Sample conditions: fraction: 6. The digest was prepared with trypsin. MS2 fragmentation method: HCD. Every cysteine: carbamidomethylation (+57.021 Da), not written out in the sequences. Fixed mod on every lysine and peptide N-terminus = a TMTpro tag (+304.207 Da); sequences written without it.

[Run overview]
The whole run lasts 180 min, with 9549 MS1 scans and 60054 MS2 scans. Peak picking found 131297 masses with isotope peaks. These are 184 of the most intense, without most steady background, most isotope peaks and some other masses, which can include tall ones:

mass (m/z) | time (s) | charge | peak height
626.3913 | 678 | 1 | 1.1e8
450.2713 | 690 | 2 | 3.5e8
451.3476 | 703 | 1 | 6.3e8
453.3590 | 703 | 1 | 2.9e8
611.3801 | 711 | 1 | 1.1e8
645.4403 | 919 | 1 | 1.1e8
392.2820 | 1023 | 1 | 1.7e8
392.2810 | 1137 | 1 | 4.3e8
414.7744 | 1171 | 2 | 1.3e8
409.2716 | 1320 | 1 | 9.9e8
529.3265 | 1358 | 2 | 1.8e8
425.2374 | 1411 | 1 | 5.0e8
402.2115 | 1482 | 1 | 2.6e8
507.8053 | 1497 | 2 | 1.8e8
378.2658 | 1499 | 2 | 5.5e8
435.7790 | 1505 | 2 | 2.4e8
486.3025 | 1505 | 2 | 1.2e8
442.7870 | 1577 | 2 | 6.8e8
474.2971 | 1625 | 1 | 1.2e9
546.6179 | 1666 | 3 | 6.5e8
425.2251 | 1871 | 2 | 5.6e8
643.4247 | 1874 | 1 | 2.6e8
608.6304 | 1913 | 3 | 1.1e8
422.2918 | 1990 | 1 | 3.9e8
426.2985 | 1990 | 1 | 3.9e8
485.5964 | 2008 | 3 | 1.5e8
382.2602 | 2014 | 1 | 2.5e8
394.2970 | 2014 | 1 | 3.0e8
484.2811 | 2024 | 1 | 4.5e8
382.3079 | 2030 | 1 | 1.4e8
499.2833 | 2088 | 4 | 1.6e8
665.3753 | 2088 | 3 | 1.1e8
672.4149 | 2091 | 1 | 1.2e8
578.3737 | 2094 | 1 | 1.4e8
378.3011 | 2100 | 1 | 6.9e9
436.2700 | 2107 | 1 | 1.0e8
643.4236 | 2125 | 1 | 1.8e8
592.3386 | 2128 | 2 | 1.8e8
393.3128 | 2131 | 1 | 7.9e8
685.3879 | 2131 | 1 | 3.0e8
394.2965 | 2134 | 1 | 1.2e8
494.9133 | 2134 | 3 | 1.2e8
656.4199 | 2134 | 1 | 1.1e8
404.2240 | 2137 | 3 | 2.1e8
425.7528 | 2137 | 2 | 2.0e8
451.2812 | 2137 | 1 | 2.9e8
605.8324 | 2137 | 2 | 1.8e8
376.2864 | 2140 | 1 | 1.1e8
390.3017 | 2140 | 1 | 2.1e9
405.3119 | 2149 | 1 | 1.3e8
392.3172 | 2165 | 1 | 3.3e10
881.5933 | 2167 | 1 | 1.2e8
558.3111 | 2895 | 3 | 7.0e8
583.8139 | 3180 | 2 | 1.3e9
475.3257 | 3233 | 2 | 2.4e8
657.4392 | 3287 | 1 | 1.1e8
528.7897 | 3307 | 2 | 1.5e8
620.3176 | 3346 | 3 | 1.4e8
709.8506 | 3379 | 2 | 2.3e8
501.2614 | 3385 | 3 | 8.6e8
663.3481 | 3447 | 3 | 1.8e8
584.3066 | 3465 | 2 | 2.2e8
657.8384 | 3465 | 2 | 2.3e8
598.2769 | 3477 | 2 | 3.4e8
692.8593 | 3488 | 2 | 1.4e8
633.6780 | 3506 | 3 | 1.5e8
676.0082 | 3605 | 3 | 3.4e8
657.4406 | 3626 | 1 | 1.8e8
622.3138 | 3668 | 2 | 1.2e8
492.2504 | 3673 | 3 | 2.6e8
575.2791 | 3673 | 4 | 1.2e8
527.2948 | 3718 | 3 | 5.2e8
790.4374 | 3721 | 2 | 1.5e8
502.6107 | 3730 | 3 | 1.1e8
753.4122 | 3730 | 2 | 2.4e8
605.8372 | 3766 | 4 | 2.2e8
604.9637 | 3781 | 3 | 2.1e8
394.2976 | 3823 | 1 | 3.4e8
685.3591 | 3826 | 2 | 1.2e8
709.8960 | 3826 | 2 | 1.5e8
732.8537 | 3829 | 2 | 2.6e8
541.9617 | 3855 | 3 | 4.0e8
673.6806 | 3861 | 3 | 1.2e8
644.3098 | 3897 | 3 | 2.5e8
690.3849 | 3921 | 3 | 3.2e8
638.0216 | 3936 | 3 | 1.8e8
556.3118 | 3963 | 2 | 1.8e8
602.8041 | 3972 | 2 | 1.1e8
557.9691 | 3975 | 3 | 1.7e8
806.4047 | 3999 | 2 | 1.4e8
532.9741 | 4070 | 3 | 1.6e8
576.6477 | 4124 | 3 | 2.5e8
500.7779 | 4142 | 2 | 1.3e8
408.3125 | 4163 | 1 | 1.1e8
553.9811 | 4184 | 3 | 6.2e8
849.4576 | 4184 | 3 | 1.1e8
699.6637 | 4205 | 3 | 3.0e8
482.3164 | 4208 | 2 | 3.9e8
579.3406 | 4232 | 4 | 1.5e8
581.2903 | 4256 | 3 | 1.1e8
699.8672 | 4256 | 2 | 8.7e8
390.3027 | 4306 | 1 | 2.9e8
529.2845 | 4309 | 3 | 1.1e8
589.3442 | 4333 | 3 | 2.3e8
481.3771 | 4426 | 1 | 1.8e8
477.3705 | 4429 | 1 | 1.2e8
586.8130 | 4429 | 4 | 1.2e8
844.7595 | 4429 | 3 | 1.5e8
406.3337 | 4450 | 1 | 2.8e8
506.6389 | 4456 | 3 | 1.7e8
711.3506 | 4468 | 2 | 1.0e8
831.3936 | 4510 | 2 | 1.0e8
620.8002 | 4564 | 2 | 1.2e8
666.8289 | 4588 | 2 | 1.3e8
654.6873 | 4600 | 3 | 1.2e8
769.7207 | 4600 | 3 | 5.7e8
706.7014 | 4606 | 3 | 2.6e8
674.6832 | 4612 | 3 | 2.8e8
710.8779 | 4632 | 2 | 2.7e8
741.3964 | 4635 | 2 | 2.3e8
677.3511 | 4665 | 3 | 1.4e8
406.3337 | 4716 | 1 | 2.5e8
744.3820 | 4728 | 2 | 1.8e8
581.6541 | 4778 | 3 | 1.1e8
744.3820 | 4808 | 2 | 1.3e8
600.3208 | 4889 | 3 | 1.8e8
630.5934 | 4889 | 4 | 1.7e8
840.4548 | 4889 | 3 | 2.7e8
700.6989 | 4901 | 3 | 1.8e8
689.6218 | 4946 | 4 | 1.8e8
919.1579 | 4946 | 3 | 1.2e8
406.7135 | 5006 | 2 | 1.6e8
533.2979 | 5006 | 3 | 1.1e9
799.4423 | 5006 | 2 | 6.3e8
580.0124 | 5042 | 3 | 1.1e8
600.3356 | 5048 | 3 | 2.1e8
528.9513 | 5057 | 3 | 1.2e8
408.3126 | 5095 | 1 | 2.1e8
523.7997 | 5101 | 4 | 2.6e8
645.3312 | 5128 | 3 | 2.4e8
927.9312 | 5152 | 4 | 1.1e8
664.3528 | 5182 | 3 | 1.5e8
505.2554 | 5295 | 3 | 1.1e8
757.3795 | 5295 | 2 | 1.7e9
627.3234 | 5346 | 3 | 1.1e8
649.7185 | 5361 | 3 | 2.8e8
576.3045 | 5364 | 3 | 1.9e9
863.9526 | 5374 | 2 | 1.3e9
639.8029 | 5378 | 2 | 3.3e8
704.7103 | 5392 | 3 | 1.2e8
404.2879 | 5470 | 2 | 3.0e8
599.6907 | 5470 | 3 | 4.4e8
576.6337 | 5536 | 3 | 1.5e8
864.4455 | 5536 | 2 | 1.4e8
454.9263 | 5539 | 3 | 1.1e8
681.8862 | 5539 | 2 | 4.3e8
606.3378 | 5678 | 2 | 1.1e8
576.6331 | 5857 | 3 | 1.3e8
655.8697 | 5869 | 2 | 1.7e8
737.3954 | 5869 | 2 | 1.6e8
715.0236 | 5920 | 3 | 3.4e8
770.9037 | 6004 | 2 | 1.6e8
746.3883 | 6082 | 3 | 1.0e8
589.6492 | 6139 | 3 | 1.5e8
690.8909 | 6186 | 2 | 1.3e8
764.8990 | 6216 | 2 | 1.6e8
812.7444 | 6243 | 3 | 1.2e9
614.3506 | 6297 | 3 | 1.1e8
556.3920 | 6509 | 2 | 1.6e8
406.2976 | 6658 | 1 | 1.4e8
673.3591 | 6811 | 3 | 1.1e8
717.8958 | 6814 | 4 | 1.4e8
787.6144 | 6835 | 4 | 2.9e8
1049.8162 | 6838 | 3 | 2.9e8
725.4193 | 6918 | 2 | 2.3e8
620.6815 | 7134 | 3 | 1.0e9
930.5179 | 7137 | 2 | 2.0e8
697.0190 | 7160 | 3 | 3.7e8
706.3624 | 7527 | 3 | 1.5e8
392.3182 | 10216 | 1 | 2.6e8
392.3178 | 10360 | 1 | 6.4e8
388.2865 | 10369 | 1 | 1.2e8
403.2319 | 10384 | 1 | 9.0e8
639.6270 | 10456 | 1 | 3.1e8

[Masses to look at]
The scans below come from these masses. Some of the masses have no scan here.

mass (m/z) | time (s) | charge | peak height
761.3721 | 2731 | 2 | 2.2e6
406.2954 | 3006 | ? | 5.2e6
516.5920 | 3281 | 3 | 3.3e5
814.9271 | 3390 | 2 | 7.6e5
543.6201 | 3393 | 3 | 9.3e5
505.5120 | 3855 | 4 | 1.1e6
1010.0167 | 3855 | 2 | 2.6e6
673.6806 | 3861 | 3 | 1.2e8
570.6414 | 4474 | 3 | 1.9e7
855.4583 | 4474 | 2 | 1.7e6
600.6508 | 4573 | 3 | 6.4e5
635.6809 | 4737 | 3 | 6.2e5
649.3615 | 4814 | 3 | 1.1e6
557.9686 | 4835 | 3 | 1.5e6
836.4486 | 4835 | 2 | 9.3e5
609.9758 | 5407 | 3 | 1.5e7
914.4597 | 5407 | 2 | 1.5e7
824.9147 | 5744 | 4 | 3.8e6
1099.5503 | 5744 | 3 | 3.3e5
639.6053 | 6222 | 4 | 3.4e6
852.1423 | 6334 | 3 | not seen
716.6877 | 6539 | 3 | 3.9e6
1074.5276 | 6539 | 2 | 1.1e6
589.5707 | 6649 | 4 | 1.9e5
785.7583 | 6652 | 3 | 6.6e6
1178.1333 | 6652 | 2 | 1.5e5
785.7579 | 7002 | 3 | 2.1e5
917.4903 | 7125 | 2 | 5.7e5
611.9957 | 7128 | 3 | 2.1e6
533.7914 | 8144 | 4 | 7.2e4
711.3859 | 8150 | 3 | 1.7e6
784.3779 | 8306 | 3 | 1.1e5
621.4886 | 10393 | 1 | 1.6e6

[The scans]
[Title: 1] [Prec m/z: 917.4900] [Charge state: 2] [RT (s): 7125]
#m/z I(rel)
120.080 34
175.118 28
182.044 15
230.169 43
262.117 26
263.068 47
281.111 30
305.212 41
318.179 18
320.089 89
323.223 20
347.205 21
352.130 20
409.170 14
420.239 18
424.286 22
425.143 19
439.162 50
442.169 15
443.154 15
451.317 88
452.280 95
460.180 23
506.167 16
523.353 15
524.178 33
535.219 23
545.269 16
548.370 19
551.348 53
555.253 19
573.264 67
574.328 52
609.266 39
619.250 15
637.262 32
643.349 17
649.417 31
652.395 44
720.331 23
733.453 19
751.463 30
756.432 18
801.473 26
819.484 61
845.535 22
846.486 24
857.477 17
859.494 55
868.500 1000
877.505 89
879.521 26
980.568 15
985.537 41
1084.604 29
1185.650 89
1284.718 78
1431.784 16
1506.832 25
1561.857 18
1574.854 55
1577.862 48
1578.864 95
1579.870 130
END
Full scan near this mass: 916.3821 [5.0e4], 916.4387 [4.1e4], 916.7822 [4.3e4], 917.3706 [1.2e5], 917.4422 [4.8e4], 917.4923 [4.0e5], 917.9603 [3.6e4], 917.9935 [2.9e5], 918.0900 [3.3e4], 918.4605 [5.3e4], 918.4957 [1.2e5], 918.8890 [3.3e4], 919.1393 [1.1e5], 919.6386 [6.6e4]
Assignments: prec-H3PO4++ 868.500 | b1+ 452.280 | y12-H3PO4+ 1185.650 | y13-H3PO4+ 1284.718 | b2+ 551.348 | y6+ 574.328 | b3+ 652.395 | whole tag 305.212 | y10-H3PO4+ 985.537 | immonium F 120.080 | b4+ 751.463 | y11-H3PO4+ 1084.604 | y1+ 175.118 | b5+ 879.521 | a1+ 424.286 | b4-H2O+ 733.453 | y8-H3PO4+ 756.432 | y7-H3PO4+ 643.349 | y9-H3PO4+ 857.477 | a2+ 523.353 | b6+ 980.568
Candidate: FVTVQTIS[Phospho]GTGALR 95%

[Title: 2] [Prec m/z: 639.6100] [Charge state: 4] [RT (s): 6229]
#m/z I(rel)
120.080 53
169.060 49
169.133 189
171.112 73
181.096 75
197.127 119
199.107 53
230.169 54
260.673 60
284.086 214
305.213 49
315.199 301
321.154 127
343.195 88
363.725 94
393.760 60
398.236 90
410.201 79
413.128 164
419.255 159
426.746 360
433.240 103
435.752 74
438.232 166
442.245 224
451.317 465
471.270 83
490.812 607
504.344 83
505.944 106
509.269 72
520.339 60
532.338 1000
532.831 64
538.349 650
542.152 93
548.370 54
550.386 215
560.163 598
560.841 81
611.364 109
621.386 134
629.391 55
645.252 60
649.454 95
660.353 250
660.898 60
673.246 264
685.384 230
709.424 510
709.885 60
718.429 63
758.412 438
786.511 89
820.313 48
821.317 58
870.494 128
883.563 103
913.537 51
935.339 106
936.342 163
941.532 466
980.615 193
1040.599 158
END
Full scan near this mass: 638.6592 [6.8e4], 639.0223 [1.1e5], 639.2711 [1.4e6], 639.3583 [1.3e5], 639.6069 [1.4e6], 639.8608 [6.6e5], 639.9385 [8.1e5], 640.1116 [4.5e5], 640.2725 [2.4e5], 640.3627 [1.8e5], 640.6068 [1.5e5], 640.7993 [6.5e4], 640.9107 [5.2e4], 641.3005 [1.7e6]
Assignments: b2+ 532.338 | y6++ 490.812 | b7+ 941.532 | y1+ 451.317 | y11++ 758.412 | y9++ 660.353 | y2+ 550.386 | y6+ 980.615 | VP-CO internal 169.133 | b1+ 419.255 | b8+ 1040.599 | b6+ 870.494 | VP internal 197.127 | y9-H3PO4++ 611.364 | y11+++ 505.944 | y5+ 883.563 | y3+ 649.454 | y4+ 786.511 | a2+ 504.344 | y8-H3PO4++ 560.841 | PPSGA internal 410.201 | AV internal 171.112 | PPSGAV internal 509.269 | y4++ 393.760 | y10-H3PO4++ 660.898 | y10++ 709.885 | b3+ 629.391 | a7+ 913.537 | whole tag 305.213
Candidate: NLPPSGAVPVTGT[Phospho]PPHVVK 95%

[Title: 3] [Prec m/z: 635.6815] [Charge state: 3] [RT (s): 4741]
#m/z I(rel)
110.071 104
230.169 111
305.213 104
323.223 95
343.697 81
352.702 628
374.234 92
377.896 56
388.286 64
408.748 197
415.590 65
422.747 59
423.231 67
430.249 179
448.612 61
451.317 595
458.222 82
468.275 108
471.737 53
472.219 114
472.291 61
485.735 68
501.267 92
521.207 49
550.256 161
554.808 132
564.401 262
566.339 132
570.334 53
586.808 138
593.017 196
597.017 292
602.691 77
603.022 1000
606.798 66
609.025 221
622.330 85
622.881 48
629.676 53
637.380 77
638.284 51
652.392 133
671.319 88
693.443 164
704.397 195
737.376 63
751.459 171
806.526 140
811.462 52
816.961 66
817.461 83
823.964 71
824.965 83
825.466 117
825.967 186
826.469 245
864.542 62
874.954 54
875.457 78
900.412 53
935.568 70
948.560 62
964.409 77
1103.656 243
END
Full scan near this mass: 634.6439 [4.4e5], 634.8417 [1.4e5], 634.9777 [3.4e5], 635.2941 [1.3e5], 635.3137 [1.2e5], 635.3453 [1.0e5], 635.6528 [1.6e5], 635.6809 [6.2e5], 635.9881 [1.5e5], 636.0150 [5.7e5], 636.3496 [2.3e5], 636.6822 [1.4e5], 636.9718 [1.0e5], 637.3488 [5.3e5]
Assignments: prec-H3PO4+++ 603.022 | b4-H3PO4++ 352.702 | y1+ 451.317 | y2+ 564.401 | y7+ 1103.656 | b4-H3PO4+ 704.397 | y3+ 693.443 | b7++ 550.256 | y4+ 806.526 | whole tag 305.213 | b7-H3PO4++ 501.267 | b9++ 671.319 | b9-H3PO4++ 622.330 | y5+ 935.568 | b6++ 485.735 | b8++ 606.798 | prec-H2O+++ 629.676
Candidate: RSSS[Phospho]PAELELK 95%

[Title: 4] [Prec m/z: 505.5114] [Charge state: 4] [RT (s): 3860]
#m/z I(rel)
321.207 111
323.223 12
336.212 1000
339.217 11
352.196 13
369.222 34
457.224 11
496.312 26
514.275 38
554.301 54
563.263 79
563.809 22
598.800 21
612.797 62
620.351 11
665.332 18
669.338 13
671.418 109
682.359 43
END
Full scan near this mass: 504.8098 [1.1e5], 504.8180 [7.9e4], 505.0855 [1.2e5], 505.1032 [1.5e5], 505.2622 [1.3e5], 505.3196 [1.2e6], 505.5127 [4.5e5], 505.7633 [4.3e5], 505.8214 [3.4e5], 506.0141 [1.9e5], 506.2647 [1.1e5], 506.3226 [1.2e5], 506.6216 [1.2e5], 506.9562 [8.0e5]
Assignments: b7++ 563.263 | b8++ 612.797 | y5+ 554.301 | y6+ 682.359 | b7-H3PO4++ 514.275 | y3+ 369.222 | b8-H3PO4++ 563.809 | y6-NH3+ 665.332 | b9++ 669.338 | y3-NH3+ 352.196 | b5++ 457.224 | b9-H3PO4++ 620.351
Candidate: RPSTS[Phospho]PDVLQGQPPR 65%; else RPS[Phospho]TSPDVLQGQPPR 15%; else RPST[Phospho]SPDVLQGQPPR 10%

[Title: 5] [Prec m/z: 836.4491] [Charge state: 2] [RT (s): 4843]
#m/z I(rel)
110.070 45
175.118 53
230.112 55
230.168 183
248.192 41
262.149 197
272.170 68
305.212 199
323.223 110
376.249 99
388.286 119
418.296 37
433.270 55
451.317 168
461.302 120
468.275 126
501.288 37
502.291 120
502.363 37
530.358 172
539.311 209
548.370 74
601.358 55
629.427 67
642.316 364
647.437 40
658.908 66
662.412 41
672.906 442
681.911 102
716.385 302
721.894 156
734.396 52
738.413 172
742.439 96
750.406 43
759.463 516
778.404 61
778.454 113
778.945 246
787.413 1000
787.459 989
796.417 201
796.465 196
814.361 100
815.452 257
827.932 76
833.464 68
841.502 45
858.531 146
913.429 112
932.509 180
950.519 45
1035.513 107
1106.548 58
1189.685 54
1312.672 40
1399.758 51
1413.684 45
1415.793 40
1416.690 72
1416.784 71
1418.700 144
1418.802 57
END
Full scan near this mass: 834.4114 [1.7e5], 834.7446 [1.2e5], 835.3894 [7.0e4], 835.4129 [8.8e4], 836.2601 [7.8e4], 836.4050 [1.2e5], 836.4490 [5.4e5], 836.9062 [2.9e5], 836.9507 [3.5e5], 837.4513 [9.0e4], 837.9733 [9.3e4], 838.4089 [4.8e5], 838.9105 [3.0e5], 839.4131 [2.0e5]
Assignments: prec-H3PO4++ 787.459 | y4+ 759.463 | b8-H3PO4++ 672.906 | b5-H3PO4+ 716.385 | b6-H3PO4+ 815.452 | whole tag 305.212 | b8++ 721.894 | y5+ 858.531 | b3-H3PO4+ 502.291 | b6+ 913.429 | b5+ 814.361 | b1+ 376.249 | y4-NH3+ 742.439 | prec-NH3++ 827.932 | VPK internal 629.427 | b2+ 433.270 | b4-H3PO4+ 601.358 | y2+ 230.112 | y5-NH3+ 841.502 | y3+ 662.412
Candidate: AGS[Phospho]VDVPKPN 99%

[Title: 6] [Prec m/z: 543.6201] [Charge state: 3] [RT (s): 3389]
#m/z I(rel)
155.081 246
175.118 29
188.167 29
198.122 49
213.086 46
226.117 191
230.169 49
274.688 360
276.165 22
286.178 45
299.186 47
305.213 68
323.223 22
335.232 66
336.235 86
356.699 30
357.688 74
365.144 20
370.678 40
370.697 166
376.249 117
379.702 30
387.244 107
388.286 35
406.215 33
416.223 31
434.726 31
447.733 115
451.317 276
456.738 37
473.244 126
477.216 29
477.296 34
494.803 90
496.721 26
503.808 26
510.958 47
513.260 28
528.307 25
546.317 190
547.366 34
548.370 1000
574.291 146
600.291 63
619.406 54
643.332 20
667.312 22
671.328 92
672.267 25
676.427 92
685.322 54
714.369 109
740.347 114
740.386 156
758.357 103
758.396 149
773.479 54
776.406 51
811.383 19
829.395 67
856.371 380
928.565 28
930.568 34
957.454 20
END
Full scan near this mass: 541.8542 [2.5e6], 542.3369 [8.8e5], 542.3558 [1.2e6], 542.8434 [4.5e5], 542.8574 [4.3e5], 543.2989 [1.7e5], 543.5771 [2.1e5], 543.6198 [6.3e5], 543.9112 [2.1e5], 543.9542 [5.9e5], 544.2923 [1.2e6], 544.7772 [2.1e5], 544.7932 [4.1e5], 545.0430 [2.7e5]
Assignments: y2+ 548.370 | b5+ 856.371 | y2++ 274.688 | y1+ 451.317 | PG internal 155.081 | PGA internal 226.117 | b3-H3PO4+ 546.317 | b5-H3PO4+ 758.396 | b1+ 376.249 | y5++ 387.244 | y4+ 676.427 | whole tag 305.213 | y5+ 773.479 | y3+ 619.406 | prec-H3PO4+++ 510.958 | PD internal 213.086 | b2+ 477.296
Candidate: ATS[Phospho]PDPGAPK 98%

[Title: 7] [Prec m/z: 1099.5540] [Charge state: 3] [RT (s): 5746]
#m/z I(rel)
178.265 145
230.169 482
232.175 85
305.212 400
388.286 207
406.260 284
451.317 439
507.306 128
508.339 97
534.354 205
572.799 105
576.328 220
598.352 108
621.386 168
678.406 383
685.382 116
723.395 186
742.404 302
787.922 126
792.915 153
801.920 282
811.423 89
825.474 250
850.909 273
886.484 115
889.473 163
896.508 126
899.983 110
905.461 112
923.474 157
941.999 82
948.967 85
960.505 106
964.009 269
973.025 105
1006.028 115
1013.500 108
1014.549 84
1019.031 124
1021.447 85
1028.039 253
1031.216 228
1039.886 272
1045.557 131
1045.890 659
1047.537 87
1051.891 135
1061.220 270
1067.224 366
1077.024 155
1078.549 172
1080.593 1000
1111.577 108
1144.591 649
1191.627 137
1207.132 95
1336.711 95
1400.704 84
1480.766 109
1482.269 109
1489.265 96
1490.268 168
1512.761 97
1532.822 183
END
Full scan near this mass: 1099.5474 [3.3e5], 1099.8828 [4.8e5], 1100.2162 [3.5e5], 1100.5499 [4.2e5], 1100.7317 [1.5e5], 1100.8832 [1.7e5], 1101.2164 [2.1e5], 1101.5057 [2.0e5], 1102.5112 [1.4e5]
Assignments: y8-CH4SO+ 1080.593 | y8+ 1144.591 | y1+ 451.317 | whole tag 305.212 | y4-CH4SO+ 678.406 | y4+ 742.404 | b1+ 406.260 | b9-H3PO4++ 801.920 | b9++ 850.909 | b12-H3PO4++ 964.009 | b13-H3PO4++ 1028.039 | y5-CH4SO+ 825.474 | b3-H3PO4+ 576.328 | y2-CH4SO+ 534.354 | b4-H3PO4+ 723.395 | y12-CH4SO+ 1532.822 | y3-CH4SO+ 621.386 | y5+ 889.473 | b6-H3PO4+ 923.474 | b13++ 1077.024 | b2+ 507.306 | y6-CH4SO+ 896.508 | y3+ 685.382 | b11-H3PO4++ 899.983 | y2+ 598.352 | y6+ 960.505 | y8++ 572.799 | y10-CH4SO+ 1336.711 | y7+ 1047.537 | b11++ 948.967 | b6+ 1021.447 | y10+ 1400.704
Candidate: TTS[Phospho]FAESCKPVQQPSAFGSM[Oxidation]K 95%

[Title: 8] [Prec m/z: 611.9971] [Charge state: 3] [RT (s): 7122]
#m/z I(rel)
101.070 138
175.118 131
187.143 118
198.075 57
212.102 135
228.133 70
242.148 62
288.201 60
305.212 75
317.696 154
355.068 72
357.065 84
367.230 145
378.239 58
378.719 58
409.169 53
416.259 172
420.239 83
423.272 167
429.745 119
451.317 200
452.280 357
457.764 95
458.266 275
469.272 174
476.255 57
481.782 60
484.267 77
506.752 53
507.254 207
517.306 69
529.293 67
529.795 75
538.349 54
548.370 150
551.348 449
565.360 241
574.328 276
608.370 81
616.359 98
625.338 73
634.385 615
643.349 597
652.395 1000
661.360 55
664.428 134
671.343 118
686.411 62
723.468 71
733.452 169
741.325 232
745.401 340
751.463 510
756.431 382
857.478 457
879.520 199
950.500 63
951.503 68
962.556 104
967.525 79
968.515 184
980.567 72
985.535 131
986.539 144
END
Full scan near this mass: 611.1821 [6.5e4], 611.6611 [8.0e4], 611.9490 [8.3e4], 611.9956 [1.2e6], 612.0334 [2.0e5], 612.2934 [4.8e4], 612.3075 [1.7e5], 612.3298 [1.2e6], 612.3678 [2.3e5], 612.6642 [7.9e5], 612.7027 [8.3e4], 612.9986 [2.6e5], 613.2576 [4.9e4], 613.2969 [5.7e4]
Same neutral mass as scan 1, at another charge and at about the same time. The peaks in common include that scan's b1+, b2+, b3+, b4+, b5+, b6+, y1+ and y6+.
Assignments: b3+ 652.395 | b3-H2O+ 634.385 | y7-H3PO4+ 643.349 | b4+ 751.463 | y9-H3PO4+ 857.478 | b2+ 551.348 | y8-H3PO4+ 756.431 | b1+ 452.280 | y6+ 574.328 | y7+ 741.325 | b5+ 879.520 | y4+ 416.259 | b4-H2O+ 733.452 | y10-H3PO4+ 13C 986.539 | immonium Q 101.070 | y10-H3PO4+ 985.535 | y1+ 175.118 | b6-H2O+ 962.556 | whole tag 305.212 | b6+ 980.567 | a4+ 723.468 | VQ internal 228.133 | y5+ 517.306 | GAL internal 242.148 | y2+ 288.201 | y8-H3PO4++ 378.719
Candidate: FVTVQTIS[Phospho]GTGALR 99%

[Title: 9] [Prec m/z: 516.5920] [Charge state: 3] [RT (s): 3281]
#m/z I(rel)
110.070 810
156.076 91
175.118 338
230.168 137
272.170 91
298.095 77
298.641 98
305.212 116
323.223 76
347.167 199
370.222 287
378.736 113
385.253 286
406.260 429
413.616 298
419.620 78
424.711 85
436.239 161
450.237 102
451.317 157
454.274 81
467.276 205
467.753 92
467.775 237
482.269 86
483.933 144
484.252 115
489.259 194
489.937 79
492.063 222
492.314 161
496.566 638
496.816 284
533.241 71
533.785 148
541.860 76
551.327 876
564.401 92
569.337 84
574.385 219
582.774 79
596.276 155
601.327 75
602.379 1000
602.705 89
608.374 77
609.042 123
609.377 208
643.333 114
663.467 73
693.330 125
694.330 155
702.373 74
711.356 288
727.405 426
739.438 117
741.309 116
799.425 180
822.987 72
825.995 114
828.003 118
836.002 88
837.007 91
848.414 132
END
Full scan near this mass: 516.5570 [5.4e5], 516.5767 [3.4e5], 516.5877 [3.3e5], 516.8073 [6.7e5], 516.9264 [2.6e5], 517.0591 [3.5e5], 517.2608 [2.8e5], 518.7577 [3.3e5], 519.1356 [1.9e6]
Assignments: b3+ 602.379 | y5-H3PO4+ 551.327 | immonium H 110.070 | b1+ 406.260 | y1+ 175.118 | y6-H3PO4+ 711.356 | b4++ 370.222 | y3+ 385.253 | a3+ 574.385 | prec-H3PO4+++ 483.933 | y7-H3PO4+ 848.414 | b4+ 739.438 | whole tag 305.212 | b5++ 450.237 | y7-H3PO4++ 424.711 | y4-H3PO4+ 454.274 | HC internal 298.095
Candidate: TPVHCPS[Phospho]PIR 99%

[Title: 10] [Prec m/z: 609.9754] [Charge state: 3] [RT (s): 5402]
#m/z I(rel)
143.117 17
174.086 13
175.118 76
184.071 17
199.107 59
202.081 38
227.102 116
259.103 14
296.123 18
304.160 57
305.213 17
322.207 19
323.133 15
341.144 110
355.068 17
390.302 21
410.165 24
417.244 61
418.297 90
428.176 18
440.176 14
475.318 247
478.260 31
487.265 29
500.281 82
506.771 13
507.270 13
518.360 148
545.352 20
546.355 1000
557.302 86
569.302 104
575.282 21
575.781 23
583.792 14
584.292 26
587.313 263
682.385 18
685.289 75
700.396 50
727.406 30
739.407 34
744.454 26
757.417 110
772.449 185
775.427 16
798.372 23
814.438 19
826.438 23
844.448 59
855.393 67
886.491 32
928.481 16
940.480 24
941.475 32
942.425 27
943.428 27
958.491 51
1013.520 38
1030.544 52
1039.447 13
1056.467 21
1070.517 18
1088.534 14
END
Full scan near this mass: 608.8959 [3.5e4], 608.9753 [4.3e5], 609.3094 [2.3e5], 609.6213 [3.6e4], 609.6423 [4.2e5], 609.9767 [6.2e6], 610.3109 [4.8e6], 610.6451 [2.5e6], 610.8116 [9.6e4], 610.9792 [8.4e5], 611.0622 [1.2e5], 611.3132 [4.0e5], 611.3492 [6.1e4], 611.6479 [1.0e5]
Assignments: b3+ 546.355 | y5-H3PO4+ 587.313 | b2+ 475.318 | b5+ 772.449 | a3+ 518.360 | PE internal 227.102 | PEN internal 341.144 | y7-H3PO4+ 757.417 | b1+ 418.297 | y4-H3PO4+ 500.281 | y1+ 175.118 | y5+ 685.289 | y7+ 855.393 | y3+ 417.244 | y8-H3PO4+ 844.448 | PE-CO internal 199.107 | y2+ 304.160 | b8+ 1030.544 | y9-H3PO4+ 958.491 | y6-H3PO4+ 700.396 | NS internal 202.081 | b8-NH3+ 1013.520 | b6+ 886.491 | y8+ 13C 943.428 | y8+ 942.425 | a5+ 744.454 | y6+ 798.372 | a1+ 390.302 | y9+ 1056.467 | PENS internal 428.176 | whole tag 305.213 | NS-H2O internal 184.071 | PEN-H2O internal 323.133 | NSG internal 259.103 | y9-NH3+ 1039.447 | NS-CO internal 174.086
Candidate: LGAPENSGIST[Phospho]LER 90%; else LGAPENSGIS[Phospho]TLER 10%

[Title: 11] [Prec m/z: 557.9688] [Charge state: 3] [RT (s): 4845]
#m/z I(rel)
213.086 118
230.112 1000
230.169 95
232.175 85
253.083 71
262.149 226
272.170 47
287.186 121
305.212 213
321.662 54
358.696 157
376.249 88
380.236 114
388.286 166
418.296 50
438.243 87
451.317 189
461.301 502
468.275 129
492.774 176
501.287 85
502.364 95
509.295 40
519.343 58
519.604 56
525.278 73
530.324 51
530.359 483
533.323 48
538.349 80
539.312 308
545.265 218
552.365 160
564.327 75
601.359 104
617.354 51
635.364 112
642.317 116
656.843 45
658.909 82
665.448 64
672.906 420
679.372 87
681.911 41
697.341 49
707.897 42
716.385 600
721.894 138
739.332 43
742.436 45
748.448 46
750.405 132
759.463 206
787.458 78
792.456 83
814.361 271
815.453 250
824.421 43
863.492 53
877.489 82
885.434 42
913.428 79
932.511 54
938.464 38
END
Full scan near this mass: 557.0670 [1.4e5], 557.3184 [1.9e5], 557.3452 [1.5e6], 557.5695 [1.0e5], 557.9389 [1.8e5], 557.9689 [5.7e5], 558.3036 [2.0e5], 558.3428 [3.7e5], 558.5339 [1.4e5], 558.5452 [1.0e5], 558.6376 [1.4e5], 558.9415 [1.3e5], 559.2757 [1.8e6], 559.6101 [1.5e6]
The same neutral mass as scan 5, in a different charge state and at about the same time. Shared peaks include that scan's b1+, b5+, b6+, b8++, y2+ and y4+.
Assignments: y2+ 230.112 | b5-H3PO4+ 716.385 | b8-H3PO4++ 672.906 | b5+ 814.361 | b6-H3PO4+ 815.453 | whole tag 305.212 | y4+ 759.463 | b8++ 721.894 | y2-NH3+ 213.086 | y4++ 380.236 | b4-H3PO4+ 601.359 | b1+ 376.249 | b6+ 913.428 | y4-NH3+ 742.436 | a6+ 885.434
Candidate: AGS[Phospho]VDVPKPN 99%

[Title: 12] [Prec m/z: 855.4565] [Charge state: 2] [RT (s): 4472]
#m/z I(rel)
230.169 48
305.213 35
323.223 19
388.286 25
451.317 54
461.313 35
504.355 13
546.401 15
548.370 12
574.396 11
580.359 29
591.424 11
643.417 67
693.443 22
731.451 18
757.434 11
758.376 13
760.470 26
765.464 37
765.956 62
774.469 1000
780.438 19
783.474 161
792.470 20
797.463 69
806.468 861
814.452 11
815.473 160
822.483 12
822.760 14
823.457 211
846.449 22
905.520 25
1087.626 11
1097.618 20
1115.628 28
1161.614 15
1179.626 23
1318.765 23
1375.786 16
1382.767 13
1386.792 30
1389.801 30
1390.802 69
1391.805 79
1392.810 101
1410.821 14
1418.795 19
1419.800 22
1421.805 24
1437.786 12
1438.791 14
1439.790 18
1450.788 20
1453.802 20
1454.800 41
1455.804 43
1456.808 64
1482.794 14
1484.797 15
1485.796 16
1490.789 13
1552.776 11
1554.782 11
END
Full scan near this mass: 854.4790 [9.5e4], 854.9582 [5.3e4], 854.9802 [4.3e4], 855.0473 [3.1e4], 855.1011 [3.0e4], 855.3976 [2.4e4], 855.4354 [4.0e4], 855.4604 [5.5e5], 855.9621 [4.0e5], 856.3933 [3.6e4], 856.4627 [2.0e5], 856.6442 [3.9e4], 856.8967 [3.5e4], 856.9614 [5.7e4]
Assignments: prec-H3PO4++ 806.468 | prec-CH4SO++ 823.457 | b3-H3PO4+ 643.417 | y1+ 451.317 | whole tag 305.213 | b1+ 461.313 | y2+ 580.359 | y5-CH4SO+ 905.520 | y3+ 693.443 | prec-H2O++ 846.449 | a2+ 546.401 | b7-H3PO4+ 1161.614 | y4+ 822.483 | b2+ 574.396
Candidate: RLS[Phospho]M[Oxidation]EIEK 90%

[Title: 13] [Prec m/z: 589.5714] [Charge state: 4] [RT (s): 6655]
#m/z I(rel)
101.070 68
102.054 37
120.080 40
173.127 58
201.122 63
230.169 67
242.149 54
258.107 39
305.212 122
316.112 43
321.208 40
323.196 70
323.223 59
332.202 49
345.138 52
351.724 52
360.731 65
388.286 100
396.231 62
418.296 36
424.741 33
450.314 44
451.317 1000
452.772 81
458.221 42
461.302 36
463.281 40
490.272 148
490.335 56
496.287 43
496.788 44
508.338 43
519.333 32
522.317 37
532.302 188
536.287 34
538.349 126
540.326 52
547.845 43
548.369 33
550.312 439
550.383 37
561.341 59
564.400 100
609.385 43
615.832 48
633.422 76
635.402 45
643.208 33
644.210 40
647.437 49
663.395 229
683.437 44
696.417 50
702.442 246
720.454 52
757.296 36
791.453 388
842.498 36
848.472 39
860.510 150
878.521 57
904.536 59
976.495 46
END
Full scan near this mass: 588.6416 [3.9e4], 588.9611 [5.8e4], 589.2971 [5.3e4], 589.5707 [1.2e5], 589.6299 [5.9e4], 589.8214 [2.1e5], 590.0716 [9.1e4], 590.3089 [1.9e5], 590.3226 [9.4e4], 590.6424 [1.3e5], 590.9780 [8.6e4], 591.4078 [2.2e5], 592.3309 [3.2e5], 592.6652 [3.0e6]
Assignments: y1+ 451.317 | b3+ 550.312 | b5+ 791.453 | b4+ 663.395 | b3-H2O+ 532.302 | whole tag 305.212 | y2+ 564.400 | y3-H3PO4+ 633.422 | immonium Q 101.070 | y4-H3PO4++ 360.731 | SL internal 201.122 | b6+ 904.536 | SL-CO internal 173.127 | y6-H3PO4+ 878.521 | LQ internal 242.149 | y4-H3PO4+ 720.454 | y6+ 976.495 | a4+ 635.402 | b2+ 463.281 | a3+ 522.317 | y7-H2O++ 536.287
Candidate: TGSLQLSSTSIGTSS[Phospho]LK 85%; else TGSLQLSSTSIGTS[Phospho]SLK 10%

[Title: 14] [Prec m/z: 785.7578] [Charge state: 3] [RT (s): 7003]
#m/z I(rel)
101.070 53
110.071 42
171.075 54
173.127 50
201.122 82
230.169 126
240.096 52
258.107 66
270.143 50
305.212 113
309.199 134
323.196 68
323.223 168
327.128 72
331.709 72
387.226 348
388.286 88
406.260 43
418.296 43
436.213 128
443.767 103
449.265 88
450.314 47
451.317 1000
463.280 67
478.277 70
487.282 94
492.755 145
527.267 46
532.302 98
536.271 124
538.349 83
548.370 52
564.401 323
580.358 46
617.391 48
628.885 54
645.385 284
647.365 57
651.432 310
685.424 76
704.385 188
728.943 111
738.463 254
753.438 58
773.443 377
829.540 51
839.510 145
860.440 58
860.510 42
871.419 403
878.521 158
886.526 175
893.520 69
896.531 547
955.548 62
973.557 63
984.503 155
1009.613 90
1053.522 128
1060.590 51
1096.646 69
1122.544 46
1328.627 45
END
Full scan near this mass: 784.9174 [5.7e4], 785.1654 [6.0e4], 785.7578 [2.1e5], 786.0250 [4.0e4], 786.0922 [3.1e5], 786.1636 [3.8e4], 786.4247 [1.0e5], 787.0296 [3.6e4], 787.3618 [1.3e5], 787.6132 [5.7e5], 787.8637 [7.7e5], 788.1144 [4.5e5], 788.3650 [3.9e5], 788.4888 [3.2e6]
Same neutral mass as scan 13, in a different charge state, but 6 min later. A modification may sit on another residue here, which would move the fragments between the two sites. The peaks in common include that scan's b2+, y1+ and y2+.
Assignments: y1+ 451.317 | y6+ 896.531 | b5+ 871.419 | b5-H3PO4+ 773.443 | y2+ 564.401 | y3+ 651.432 | b4-H3PO4+ 645.385 | y4+ 738.463 | b6-H3PO4+ 886.526 | y6-H2O+ 878.521 | b6+ 984.503 | y5+ 839.510 | b7-H2O+ 1053.522 | whole tag 305.212 | b3-H3PO4+ 532.302 | y7+ 1009.613 | LS internal 201.122 | y8+ 1096.646 | b2+ 463.280 | b7-H3PO4+ 973.557 | immonium Q 101.070 | b8-H3PO4+ 1060.590 | LS-CO internal 173.127 | b10-H2O+ 1328.627 | b1+ 406.260
Candidate: TGS[Phospho]LQLSSTSIGTSSLK 98%

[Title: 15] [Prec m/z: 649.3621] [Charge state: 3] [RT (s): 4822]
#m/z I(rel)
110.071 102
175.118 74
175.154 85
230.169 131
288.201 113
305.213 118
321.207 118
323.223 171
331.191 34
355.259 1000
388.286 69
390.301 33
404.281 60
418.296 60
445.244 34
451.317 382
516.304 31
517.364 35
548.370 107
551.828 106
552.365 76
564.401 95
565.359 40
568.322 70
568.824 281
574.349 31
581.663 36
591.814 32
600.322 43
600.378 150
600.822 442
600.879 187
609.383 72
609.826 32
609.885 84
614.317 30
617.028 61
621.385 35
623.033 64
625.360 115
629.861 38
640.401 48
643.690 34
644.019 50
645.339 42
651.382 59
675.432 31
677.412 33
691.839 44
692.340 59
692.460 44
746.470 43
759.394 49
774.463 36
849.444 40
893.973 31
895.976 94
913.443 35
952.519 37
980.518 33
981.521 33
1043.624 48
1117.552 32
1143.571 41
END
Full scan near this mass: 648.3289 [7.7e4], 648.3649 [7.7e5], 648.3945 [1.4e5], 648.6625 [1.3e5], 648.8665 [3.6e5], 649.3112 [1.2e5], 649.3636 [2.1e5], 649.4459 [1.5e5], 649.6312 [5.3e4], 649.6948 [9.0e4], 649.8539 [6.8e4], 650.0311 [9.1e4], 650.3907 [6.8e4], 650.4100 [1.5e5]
Assignments: y1+ 451.317 | whole tag 305.213 | immonium H 110.071 | y2+ 564.401 | b1+ 404.281 | b8++ 13C 692.340 | prec-NH3+++ 13C 644.019 | y3+ 692.460 | b8++ 691.839 | b4+ 746.470 | b2+ 517.364 | prec-NH3+++ 643.690 | b6+ 1117.552 | y3-NH3+ 675.432
Candidate: VLTQQY[Phospho]HQLK 98%

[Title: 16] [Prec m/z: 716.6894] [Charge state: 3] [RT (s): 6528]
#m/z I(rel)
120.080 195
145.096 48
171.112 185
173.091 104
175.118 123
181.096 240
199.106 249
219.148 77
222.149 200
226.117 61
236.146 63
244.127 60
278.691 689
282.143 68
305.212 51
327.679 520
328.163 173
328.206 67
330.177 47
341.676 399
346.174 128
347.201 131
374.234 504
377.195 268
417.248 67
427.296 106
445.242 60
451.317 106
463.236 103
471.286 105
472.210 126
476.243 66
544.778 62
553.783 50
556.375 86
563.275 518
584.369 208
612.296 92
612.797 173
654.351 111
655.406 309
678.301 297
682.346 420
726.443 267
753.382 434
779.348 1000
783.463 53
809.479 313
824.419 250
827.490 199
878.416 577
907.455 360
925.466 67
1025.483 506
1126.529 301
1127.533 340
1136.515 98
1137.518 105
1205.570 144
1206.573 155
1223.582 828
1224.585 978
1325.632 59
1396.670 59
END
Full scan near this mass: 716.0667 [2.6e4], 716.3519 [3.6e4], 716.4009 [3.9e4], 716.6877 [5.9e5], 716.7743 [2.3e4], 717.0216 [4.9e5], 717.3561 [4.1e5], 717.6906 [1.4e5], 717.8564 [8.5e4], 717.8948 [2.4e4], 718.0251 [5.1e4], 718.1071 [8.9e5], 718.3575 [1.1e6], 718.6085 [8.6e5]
Assignments: y7+ 779.348 | y11+ 13C 1224.585 | y11+ 1223.582 | y8+ 878.416 | y5+ 563.275 | y9+ 1025.483 | b4+ 753.382 | b3+ 682.346 | b6-H2O+ 907.455 | y10+ 13C 1127.533 | b4-H3PO4+ 655.406 | y10+ 1126.529 | y6+ 678.301 | b5-H3PO4+ 726.443 | b5+ 824.419 | TP internal 199.106 | TP-H2O internal 181.096 | b3-H3PO4+ 584.369 | b6-H3PO4+ 827.490 | immonium F 120.080 | TP-CO internal 171.112 | PTF-H2O internal 328.163 | y11-H2O+ 13C 1206.573 | y11-H2O+ 1205.570 | y3+ 347.201 | PTF internal 346.174 | b1+ 472.210 | y1+ 175.118 | a3+ 654.351 | b2-H3PO4+ 471.286 | AT internal 173.091 | y11++ 612.296 | y5++ 282.143 | b6+ 925.466 | y4+ 476.243 | AAT-H2O internal 226.117 | PTFV internal 445.242 | AAT internal 244.127 | whole tag 305.212 | AT-CO internal 145.096 | y3-NH3+ 330.177
Candidate: S[Phospho]PLAATPTFVTDSETAR 99%

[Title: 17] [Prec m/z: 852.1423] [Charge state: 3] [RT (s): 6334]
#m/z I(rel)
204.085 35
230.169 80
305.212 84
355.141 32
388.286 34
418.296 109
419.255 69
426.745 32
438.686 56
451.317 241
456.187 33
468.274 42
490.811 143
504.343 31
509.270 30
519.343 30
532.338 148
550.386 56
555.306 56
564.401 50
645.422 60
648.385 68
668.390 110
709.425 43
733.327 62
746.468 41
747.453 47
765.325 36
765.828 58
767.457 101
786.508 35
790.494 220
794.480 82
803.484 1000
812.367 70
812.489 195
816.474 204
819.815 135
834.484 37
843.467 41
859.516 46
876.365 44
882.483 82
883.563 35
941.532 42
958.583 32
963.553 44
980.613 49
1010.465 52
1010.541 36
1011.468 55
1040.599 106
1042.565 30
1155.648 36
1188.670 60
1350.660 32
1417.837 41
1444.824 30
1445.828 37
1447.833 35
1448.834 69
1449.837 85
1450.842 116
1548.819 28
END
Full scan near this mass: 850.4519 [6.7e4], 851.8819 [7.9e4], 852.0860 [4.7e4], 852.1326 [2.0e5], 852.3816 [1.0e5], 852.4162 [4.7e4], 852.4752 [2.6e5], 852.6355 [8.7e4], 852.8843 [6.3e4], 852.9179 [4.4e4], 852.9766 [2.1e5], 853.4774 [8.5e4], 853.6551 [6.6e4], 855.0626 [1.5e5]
Assignments: y1+ 451.317 | b2+ 532.338 | whole tag 305.212 | b1+ 419.255 | b3+ 645.422 | y2+ 550.386 | a2+ 504.343
Candidate: NILSSADYVERGQEHVK via the M+1 peak 60%

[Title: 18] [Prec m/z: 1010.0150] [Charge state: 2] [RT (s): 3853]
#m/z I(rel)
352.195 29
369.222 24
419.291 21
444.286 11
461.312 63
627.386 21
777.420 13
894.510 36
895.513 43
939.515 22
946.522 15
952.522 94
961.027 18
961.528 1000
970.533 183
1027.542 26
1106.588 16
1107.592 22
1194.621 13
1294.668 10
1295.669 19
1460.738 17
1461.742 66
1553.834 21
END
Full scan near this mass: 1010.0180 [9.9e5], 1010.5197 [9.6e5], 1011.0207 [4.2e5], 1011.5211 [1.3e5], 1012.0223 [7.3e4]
Assignments: b1+ 461.312 | y8+ 894.510 | y3-NH3+ 352.195 | b7-H3PO4+ 1027.542 | y3+ 369.222 | b3-H3PO4+ 627.386 | prec-H3PO4++ 961.027 | y14-H3PO4+ 1460.738 | y10+ 1106.588 | y12+ 1294.668
Candidate: RPS[Phospho]TSPDVLQGQPPR 80%; else RPSTS[Phospho]PDVLQGQPPR 5%

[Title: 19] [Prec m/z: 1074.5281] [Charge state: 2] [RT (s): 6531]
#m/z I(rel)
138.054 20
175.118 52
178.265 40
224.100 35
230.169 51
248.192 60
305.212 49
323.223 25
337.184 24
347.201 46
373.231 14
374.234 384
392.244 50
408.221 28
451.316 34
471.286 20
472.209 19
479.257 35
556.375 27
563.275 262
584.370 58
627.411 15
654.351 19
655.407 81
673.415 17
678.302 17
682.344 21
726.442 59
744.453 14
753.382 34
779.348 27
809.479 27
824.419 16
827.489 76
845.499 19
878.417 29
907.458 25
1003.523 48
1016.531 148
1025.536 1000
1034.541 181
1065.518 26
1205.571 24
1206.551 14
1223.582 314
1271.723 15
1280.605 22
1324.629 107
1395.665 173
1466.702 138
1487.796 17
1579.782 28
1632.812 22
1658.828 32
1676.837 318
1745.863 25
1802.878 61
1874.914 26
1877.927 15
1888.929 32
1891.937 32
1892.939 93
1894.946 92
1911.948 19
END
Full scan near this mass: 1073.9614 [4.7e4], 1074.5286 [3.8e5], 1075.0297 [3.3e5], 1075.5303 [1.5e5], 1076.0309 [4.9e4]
The same neutral mass as scan 16, in a different charge state and at about the same time. The peaks in common include scan 16's b5+, y1+, y3+, y5+, y6+, y7+, y8+ and y11+.
Assignments: prec-H3PO4++ 1025.536 | y16+ 1676.837 | y11+ 1223.582 | y5+ 563.275 | y13+ 1395.665 | y14+ 1466.702 | y12+ 1324.629 | b4-H3PO4+ 655.407 | b6-H3PO4+ 827.489 | b5-H3PO4+ 726.442 | b3-H3PO4+ 584.370 | y1+ 175.118 | whole tag 305.212 | y3+ 347.201 | b4+ 753.382 | y16-H2O+ 1658.828 | y8+ 878.417 | y15+ 1579.782 | y7+ 779.348 | prec-H2O++ 1065.518 | b6-H2O+ 907.458 | y11-H2O+ 1205.571 | b3+ 682.344 | b2-H3PO4+ 471.286 | b1+ 472.209 | a3+ 654.351 | y6+ 678.302 | b12-H3PO4+ 1487.796 | b5+ 824.419 | b10-H3PO4+ 1271.723 | y11-NH3+ 1206.551
Candidate: S[Phospho]PLAATPTFVTDSETAR 99%

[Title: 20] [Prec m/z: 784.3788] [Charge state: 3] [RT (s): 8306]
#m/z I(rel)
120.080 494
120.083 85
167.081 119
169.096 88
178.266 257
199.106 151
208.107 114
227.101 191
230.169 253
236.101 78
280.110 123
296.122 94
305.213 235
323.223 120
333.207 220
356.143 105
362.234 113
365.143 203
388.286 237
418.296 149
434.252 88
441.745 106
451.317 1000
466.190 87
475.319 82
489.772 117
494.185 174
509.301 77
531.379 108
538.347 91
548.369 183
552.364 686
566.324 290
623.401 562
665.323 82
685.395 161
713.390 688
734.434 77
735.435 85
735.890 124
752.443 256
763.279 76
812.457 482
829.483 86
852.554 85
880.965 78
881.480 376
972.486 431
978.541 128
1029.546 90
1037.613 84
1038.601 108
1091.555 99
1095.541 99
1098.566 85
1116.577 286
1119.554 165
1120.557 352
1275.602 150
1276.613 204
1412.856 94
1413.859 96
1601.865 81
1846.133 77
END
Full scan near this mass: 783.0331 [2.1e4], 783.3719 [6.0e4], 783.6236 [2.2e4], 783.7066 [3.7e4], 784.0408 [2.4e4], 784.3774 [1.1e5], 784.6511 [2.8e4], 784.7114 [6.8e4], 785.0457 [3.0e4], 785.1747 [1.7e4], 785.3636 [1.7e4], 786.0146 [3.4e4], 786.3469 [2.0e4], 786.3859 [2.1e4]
Assignments: y1+ 451.317 | b4+ 713.390 | y2+ 552.364 | y3+ 623.401 | immonium F 120.080 | b5+ 812.457 | b6+ 972.486 | y5+ 881.480 | b3+ 566.324 | y4+ 752.443 | whole tag 305.213 | b9-H3PO4+ 13C 1276.613 | PE internal 227.101 | b7+ 1119.554 | a4+ 685.395 | PE-CO internal 199.106 | b9-H3PO4+ 1275.602 | y6+ 978.541 | y6++ 489.772 | b1+ 362.234 | PEE internal 356.143 | a7+ 1091.555 | y4-H2O+ 734.434 | b2+ 509.301
Candidate: GFGFVCFSS[Phospho]PEEATK 75%; else GFGFVCFS[Phospho]SPEEATK 25%

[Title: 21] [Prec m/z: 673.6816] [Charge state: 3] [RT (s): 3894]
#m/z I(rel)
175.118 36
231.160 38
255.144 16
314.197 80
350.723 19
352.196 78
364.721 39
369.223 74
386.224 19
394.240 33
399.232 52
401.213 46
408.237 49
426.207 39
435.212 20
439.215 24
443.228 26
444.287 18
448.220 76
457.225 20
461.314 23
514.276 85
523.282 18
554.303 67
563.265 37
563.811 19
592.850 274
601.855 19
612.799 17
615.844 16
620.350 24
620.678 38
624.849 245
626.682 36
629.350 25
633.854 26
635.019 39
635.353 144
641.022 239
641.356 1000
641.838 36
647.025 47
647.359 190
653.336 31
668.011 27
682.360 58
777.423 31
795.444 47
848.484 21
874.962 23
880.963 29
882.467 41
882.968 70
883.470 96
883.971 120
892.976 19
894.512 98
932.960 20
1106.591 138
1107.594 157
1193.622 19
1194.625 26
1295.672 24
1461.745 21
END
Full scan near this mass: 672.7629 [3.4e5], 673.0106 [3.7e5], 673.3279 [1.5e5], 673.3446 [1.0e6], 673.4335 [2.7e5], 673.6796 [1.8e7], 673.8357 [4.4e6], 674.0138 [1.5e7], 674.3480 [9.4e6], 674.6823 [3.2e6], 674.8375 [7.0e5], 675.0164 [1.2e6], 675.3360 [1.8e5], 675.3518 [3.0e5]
Assignments: prec-H3PO4+++ 641.022 | y10+ 13C 1107.594 | y10+ 1106.591 | y8+ 894.512 | b7-H3PO4++ 514.276 | b3-H3PO4++ 314.197 | y3-NH3+ 352.196 | b5-H2O++ 448.220 | y3+ 369.223 | y5+ 554.303 | y6+ 682.360 | b5-H3PO4++ 408.237 | y7+ 795.444 | b4-H3PO4++ 364.721 | b1++ 231.160 | b7++ 563.265 | y1+ 175.118 | prec-NH3+++ 668.011 | y11+ 13C 1194.625 | b9-H3PO4++ 620.350 | b1+ 461.314 | b5++ 457.225 | b8-H3PO4++ 563.811 | y11+ 1193.622 | b8++ 612.799 | y2-NH3+ 255.144
Candidate: RPS[Phospho]TSPDVLQGQPPR 95%

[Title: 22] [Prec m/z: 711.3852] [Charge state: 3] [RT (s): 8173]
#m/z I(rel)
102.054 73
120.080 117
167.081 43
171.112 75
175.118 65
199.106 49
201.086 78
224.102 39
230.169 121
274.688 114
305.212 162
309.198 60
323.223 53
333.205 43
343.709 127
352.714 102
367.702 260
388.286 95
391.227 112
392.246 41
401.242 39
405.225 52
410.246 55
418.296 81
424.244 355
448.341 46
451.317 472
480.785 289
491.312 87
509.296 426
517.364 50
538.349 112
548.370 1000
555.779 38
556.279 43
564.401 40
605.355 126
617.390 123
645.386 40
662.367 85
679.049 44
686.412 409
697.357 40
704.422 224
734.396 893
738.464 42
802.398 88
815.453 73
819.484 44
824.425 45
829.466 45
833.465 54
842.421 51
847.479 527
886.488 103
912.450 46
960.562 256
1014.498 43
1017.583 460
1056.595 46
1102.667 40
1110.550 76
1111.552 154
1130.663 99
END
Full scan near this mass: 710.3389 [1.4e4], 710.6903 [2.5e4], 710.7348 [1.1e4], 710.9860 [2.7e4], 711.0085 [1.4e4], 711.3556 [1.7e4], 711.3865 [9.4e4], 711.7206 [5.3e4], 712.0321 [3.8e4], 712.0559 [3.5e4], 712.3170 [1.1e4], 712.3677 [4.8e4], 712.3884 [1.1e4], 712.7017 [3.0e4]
Assignments: y2+ 548.370 | b4+ 734.396 | b5+ 847.479 | y1+ 451.317 | b7+ 1017.583 | y7-H3PO4++ 509.296 | b6+ 960.562 | y4-H3PO4+ 704.422 | whole tag 305.212 | b3+ 605.355 | y3-H3PO4+ 617.390 | y2++ 274.688 | y4-H3PO4++ 352.714 | b8+ 1130.663 | y4+ 802.398 | b2+ 491.312 | AE internal 201.086 | LG internal 171.112 | immonium E 102.054 | y3-H3PO4++ 309.198 | y5-H3PO4+ 833.465 | b5-H2O+ 829.466 | a5+ 819.484 | b1+ 392.246 | y3-H2O+ 697.357 | a8+ 1102.667
Candidate: SVNEILGLAESS[Phospho]PK 99%

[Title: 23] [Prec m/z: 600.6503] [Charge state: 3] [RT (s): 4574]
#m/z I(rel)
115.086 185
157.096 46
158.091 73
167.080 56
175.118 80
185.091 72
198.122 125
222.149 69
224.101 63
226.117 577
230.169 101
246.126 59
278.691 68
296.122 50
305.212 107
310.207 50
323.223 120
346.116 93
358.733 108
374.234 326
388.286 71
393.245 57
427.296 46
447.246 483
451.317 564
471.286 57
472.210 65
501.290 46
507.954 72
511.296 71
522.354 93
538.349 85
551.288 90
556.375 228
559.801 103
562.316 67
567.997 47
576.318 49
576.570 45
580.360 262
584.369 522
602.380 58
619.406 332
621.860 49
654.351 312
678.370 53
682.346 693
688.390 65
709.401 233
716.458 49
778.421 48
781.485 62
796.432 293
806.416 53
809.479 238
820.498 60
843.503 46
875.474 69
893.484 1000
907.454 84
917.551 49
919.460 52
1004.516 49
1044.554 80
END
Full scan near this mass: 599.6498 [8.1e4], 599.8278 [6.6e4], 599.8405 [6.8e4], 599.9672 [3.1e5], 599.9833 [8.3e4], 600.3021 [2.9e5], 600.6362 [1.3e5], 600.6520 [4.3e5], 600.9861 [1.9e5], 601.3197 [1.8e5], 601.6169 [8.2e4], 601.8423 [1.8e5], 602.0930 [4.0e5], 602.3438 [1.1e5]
Assignments: y5+ 893.484 | b3+ 682.346 | PQ internal 226.117 | y1+ 451.317 | b3-H3PO4+ 584.369 | y5++ 447.246 | a3+ 654.351 | y4+ 796.432 | y2+ 580.360 | b5-H3PO4+ 809.479 | y3+ 709.401 | PQ-CO internal 198.122 | whole tag 305.212 | y7++ 559.801 | y7-NH3++ 551.288 | b5+ 907.454 | PS internal 185.091 | y5-H2O+ 875.474 | b1+ 472.210 | b2-H3PO4+ 471.286 | PS-H2O internal 167.080 | b6+ 1004.516 | y4-H2O+ 778.421 | PS-CO internal 157.096
Candidate: S[Phospho]PLPQPSEEK 99%

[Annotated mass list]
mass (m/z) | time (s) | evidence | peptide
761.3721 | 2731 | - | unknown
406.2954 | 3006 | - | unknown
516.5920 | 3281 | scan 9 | TPVHCPS[Phospho]PIR
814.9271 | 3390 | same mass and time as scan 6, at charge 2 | ATS[Phospho]PDPGAPK
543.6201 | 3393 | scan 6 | ATS[Phospho]PDPGAPK
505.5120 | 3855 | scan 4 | RPSTS[Phospho]PDVLQGQPPR (site uncertain)
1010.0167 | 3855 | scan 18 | RPS[Phospho]TSPDVLQGQPPR (site uncertain)
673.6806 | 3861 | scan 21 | RPS[Phospho]TSPDVLQGQPPR
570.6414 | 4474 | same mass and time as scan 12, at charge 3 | RLS[Phospho]M[Oxidation]EIEK
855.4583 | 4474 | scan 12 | RLS[Phospho]M[Oxidation]EIEK
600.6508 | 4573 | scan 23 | S[Phospho]PLPQPSEEK
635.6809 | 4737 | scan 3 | RSSS[Phospho]PAELELK
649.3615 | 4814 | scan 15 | VLTQQY[Phospho]HQLK
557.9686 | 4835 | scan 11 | AGS[Phospho]VDVPKPN
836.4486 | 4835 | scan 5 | AGS[Phospho]VDVPKPN
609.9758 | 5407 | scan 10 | LGAPENSGIST[Phospho]LER (site uncertain)
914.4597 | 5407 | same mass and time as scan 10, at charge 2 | LGAPENSGIST[Phospho]LER (site uncertain)
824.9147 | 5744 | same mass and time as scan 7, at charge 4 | TTS[Phospho]FAESCKPVQQPSAFGSM[Oxidation]K
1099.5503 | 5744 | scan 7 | TTS[Phospho]FAESCKPVQQPSAFGSM[Oxidation]K
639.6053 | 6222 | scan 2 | NLPPSGAVPVTGT[Phospho]PPHVVK
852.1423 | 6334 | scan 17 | NILSSADYVERGQEHVK via the M+1 peak (uncertain)
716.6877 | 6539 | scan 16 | S[Phospho]PLAATPTFVTDSETAR
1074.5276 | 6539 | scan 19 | S[Phospho]PLAATPTFVTDSETAR
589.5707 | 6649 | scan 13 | TGSLQLSSTSIGTSS[Phospho]LK (site uncertain)
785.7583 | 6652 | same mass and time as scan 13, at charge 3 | TGSLQLSSTSIGTSS[Phospho]LK (site uncertain)
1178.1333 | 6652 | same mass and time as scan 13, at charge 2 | TGSLQLSSTSIGTSS[Phospho]LK (site uncertain)
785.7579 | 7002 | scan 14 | TGS[Phospho]LQLSSTSIGTSSLK
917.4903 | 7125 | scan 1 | FVTVQTIS[Phospho]GTGALR
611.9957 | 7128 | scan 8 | FVTVQTIS[Phospho]GTGALR
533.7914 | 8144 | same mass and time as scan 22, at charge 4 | SVNEILGLAESS[Phospho]PK
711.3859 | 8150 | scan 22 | SVNEILGLAESS[Phospho]PK
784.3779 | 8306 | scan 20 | GFGFVCFSS[Phospho]PEEATK (site uncertain)
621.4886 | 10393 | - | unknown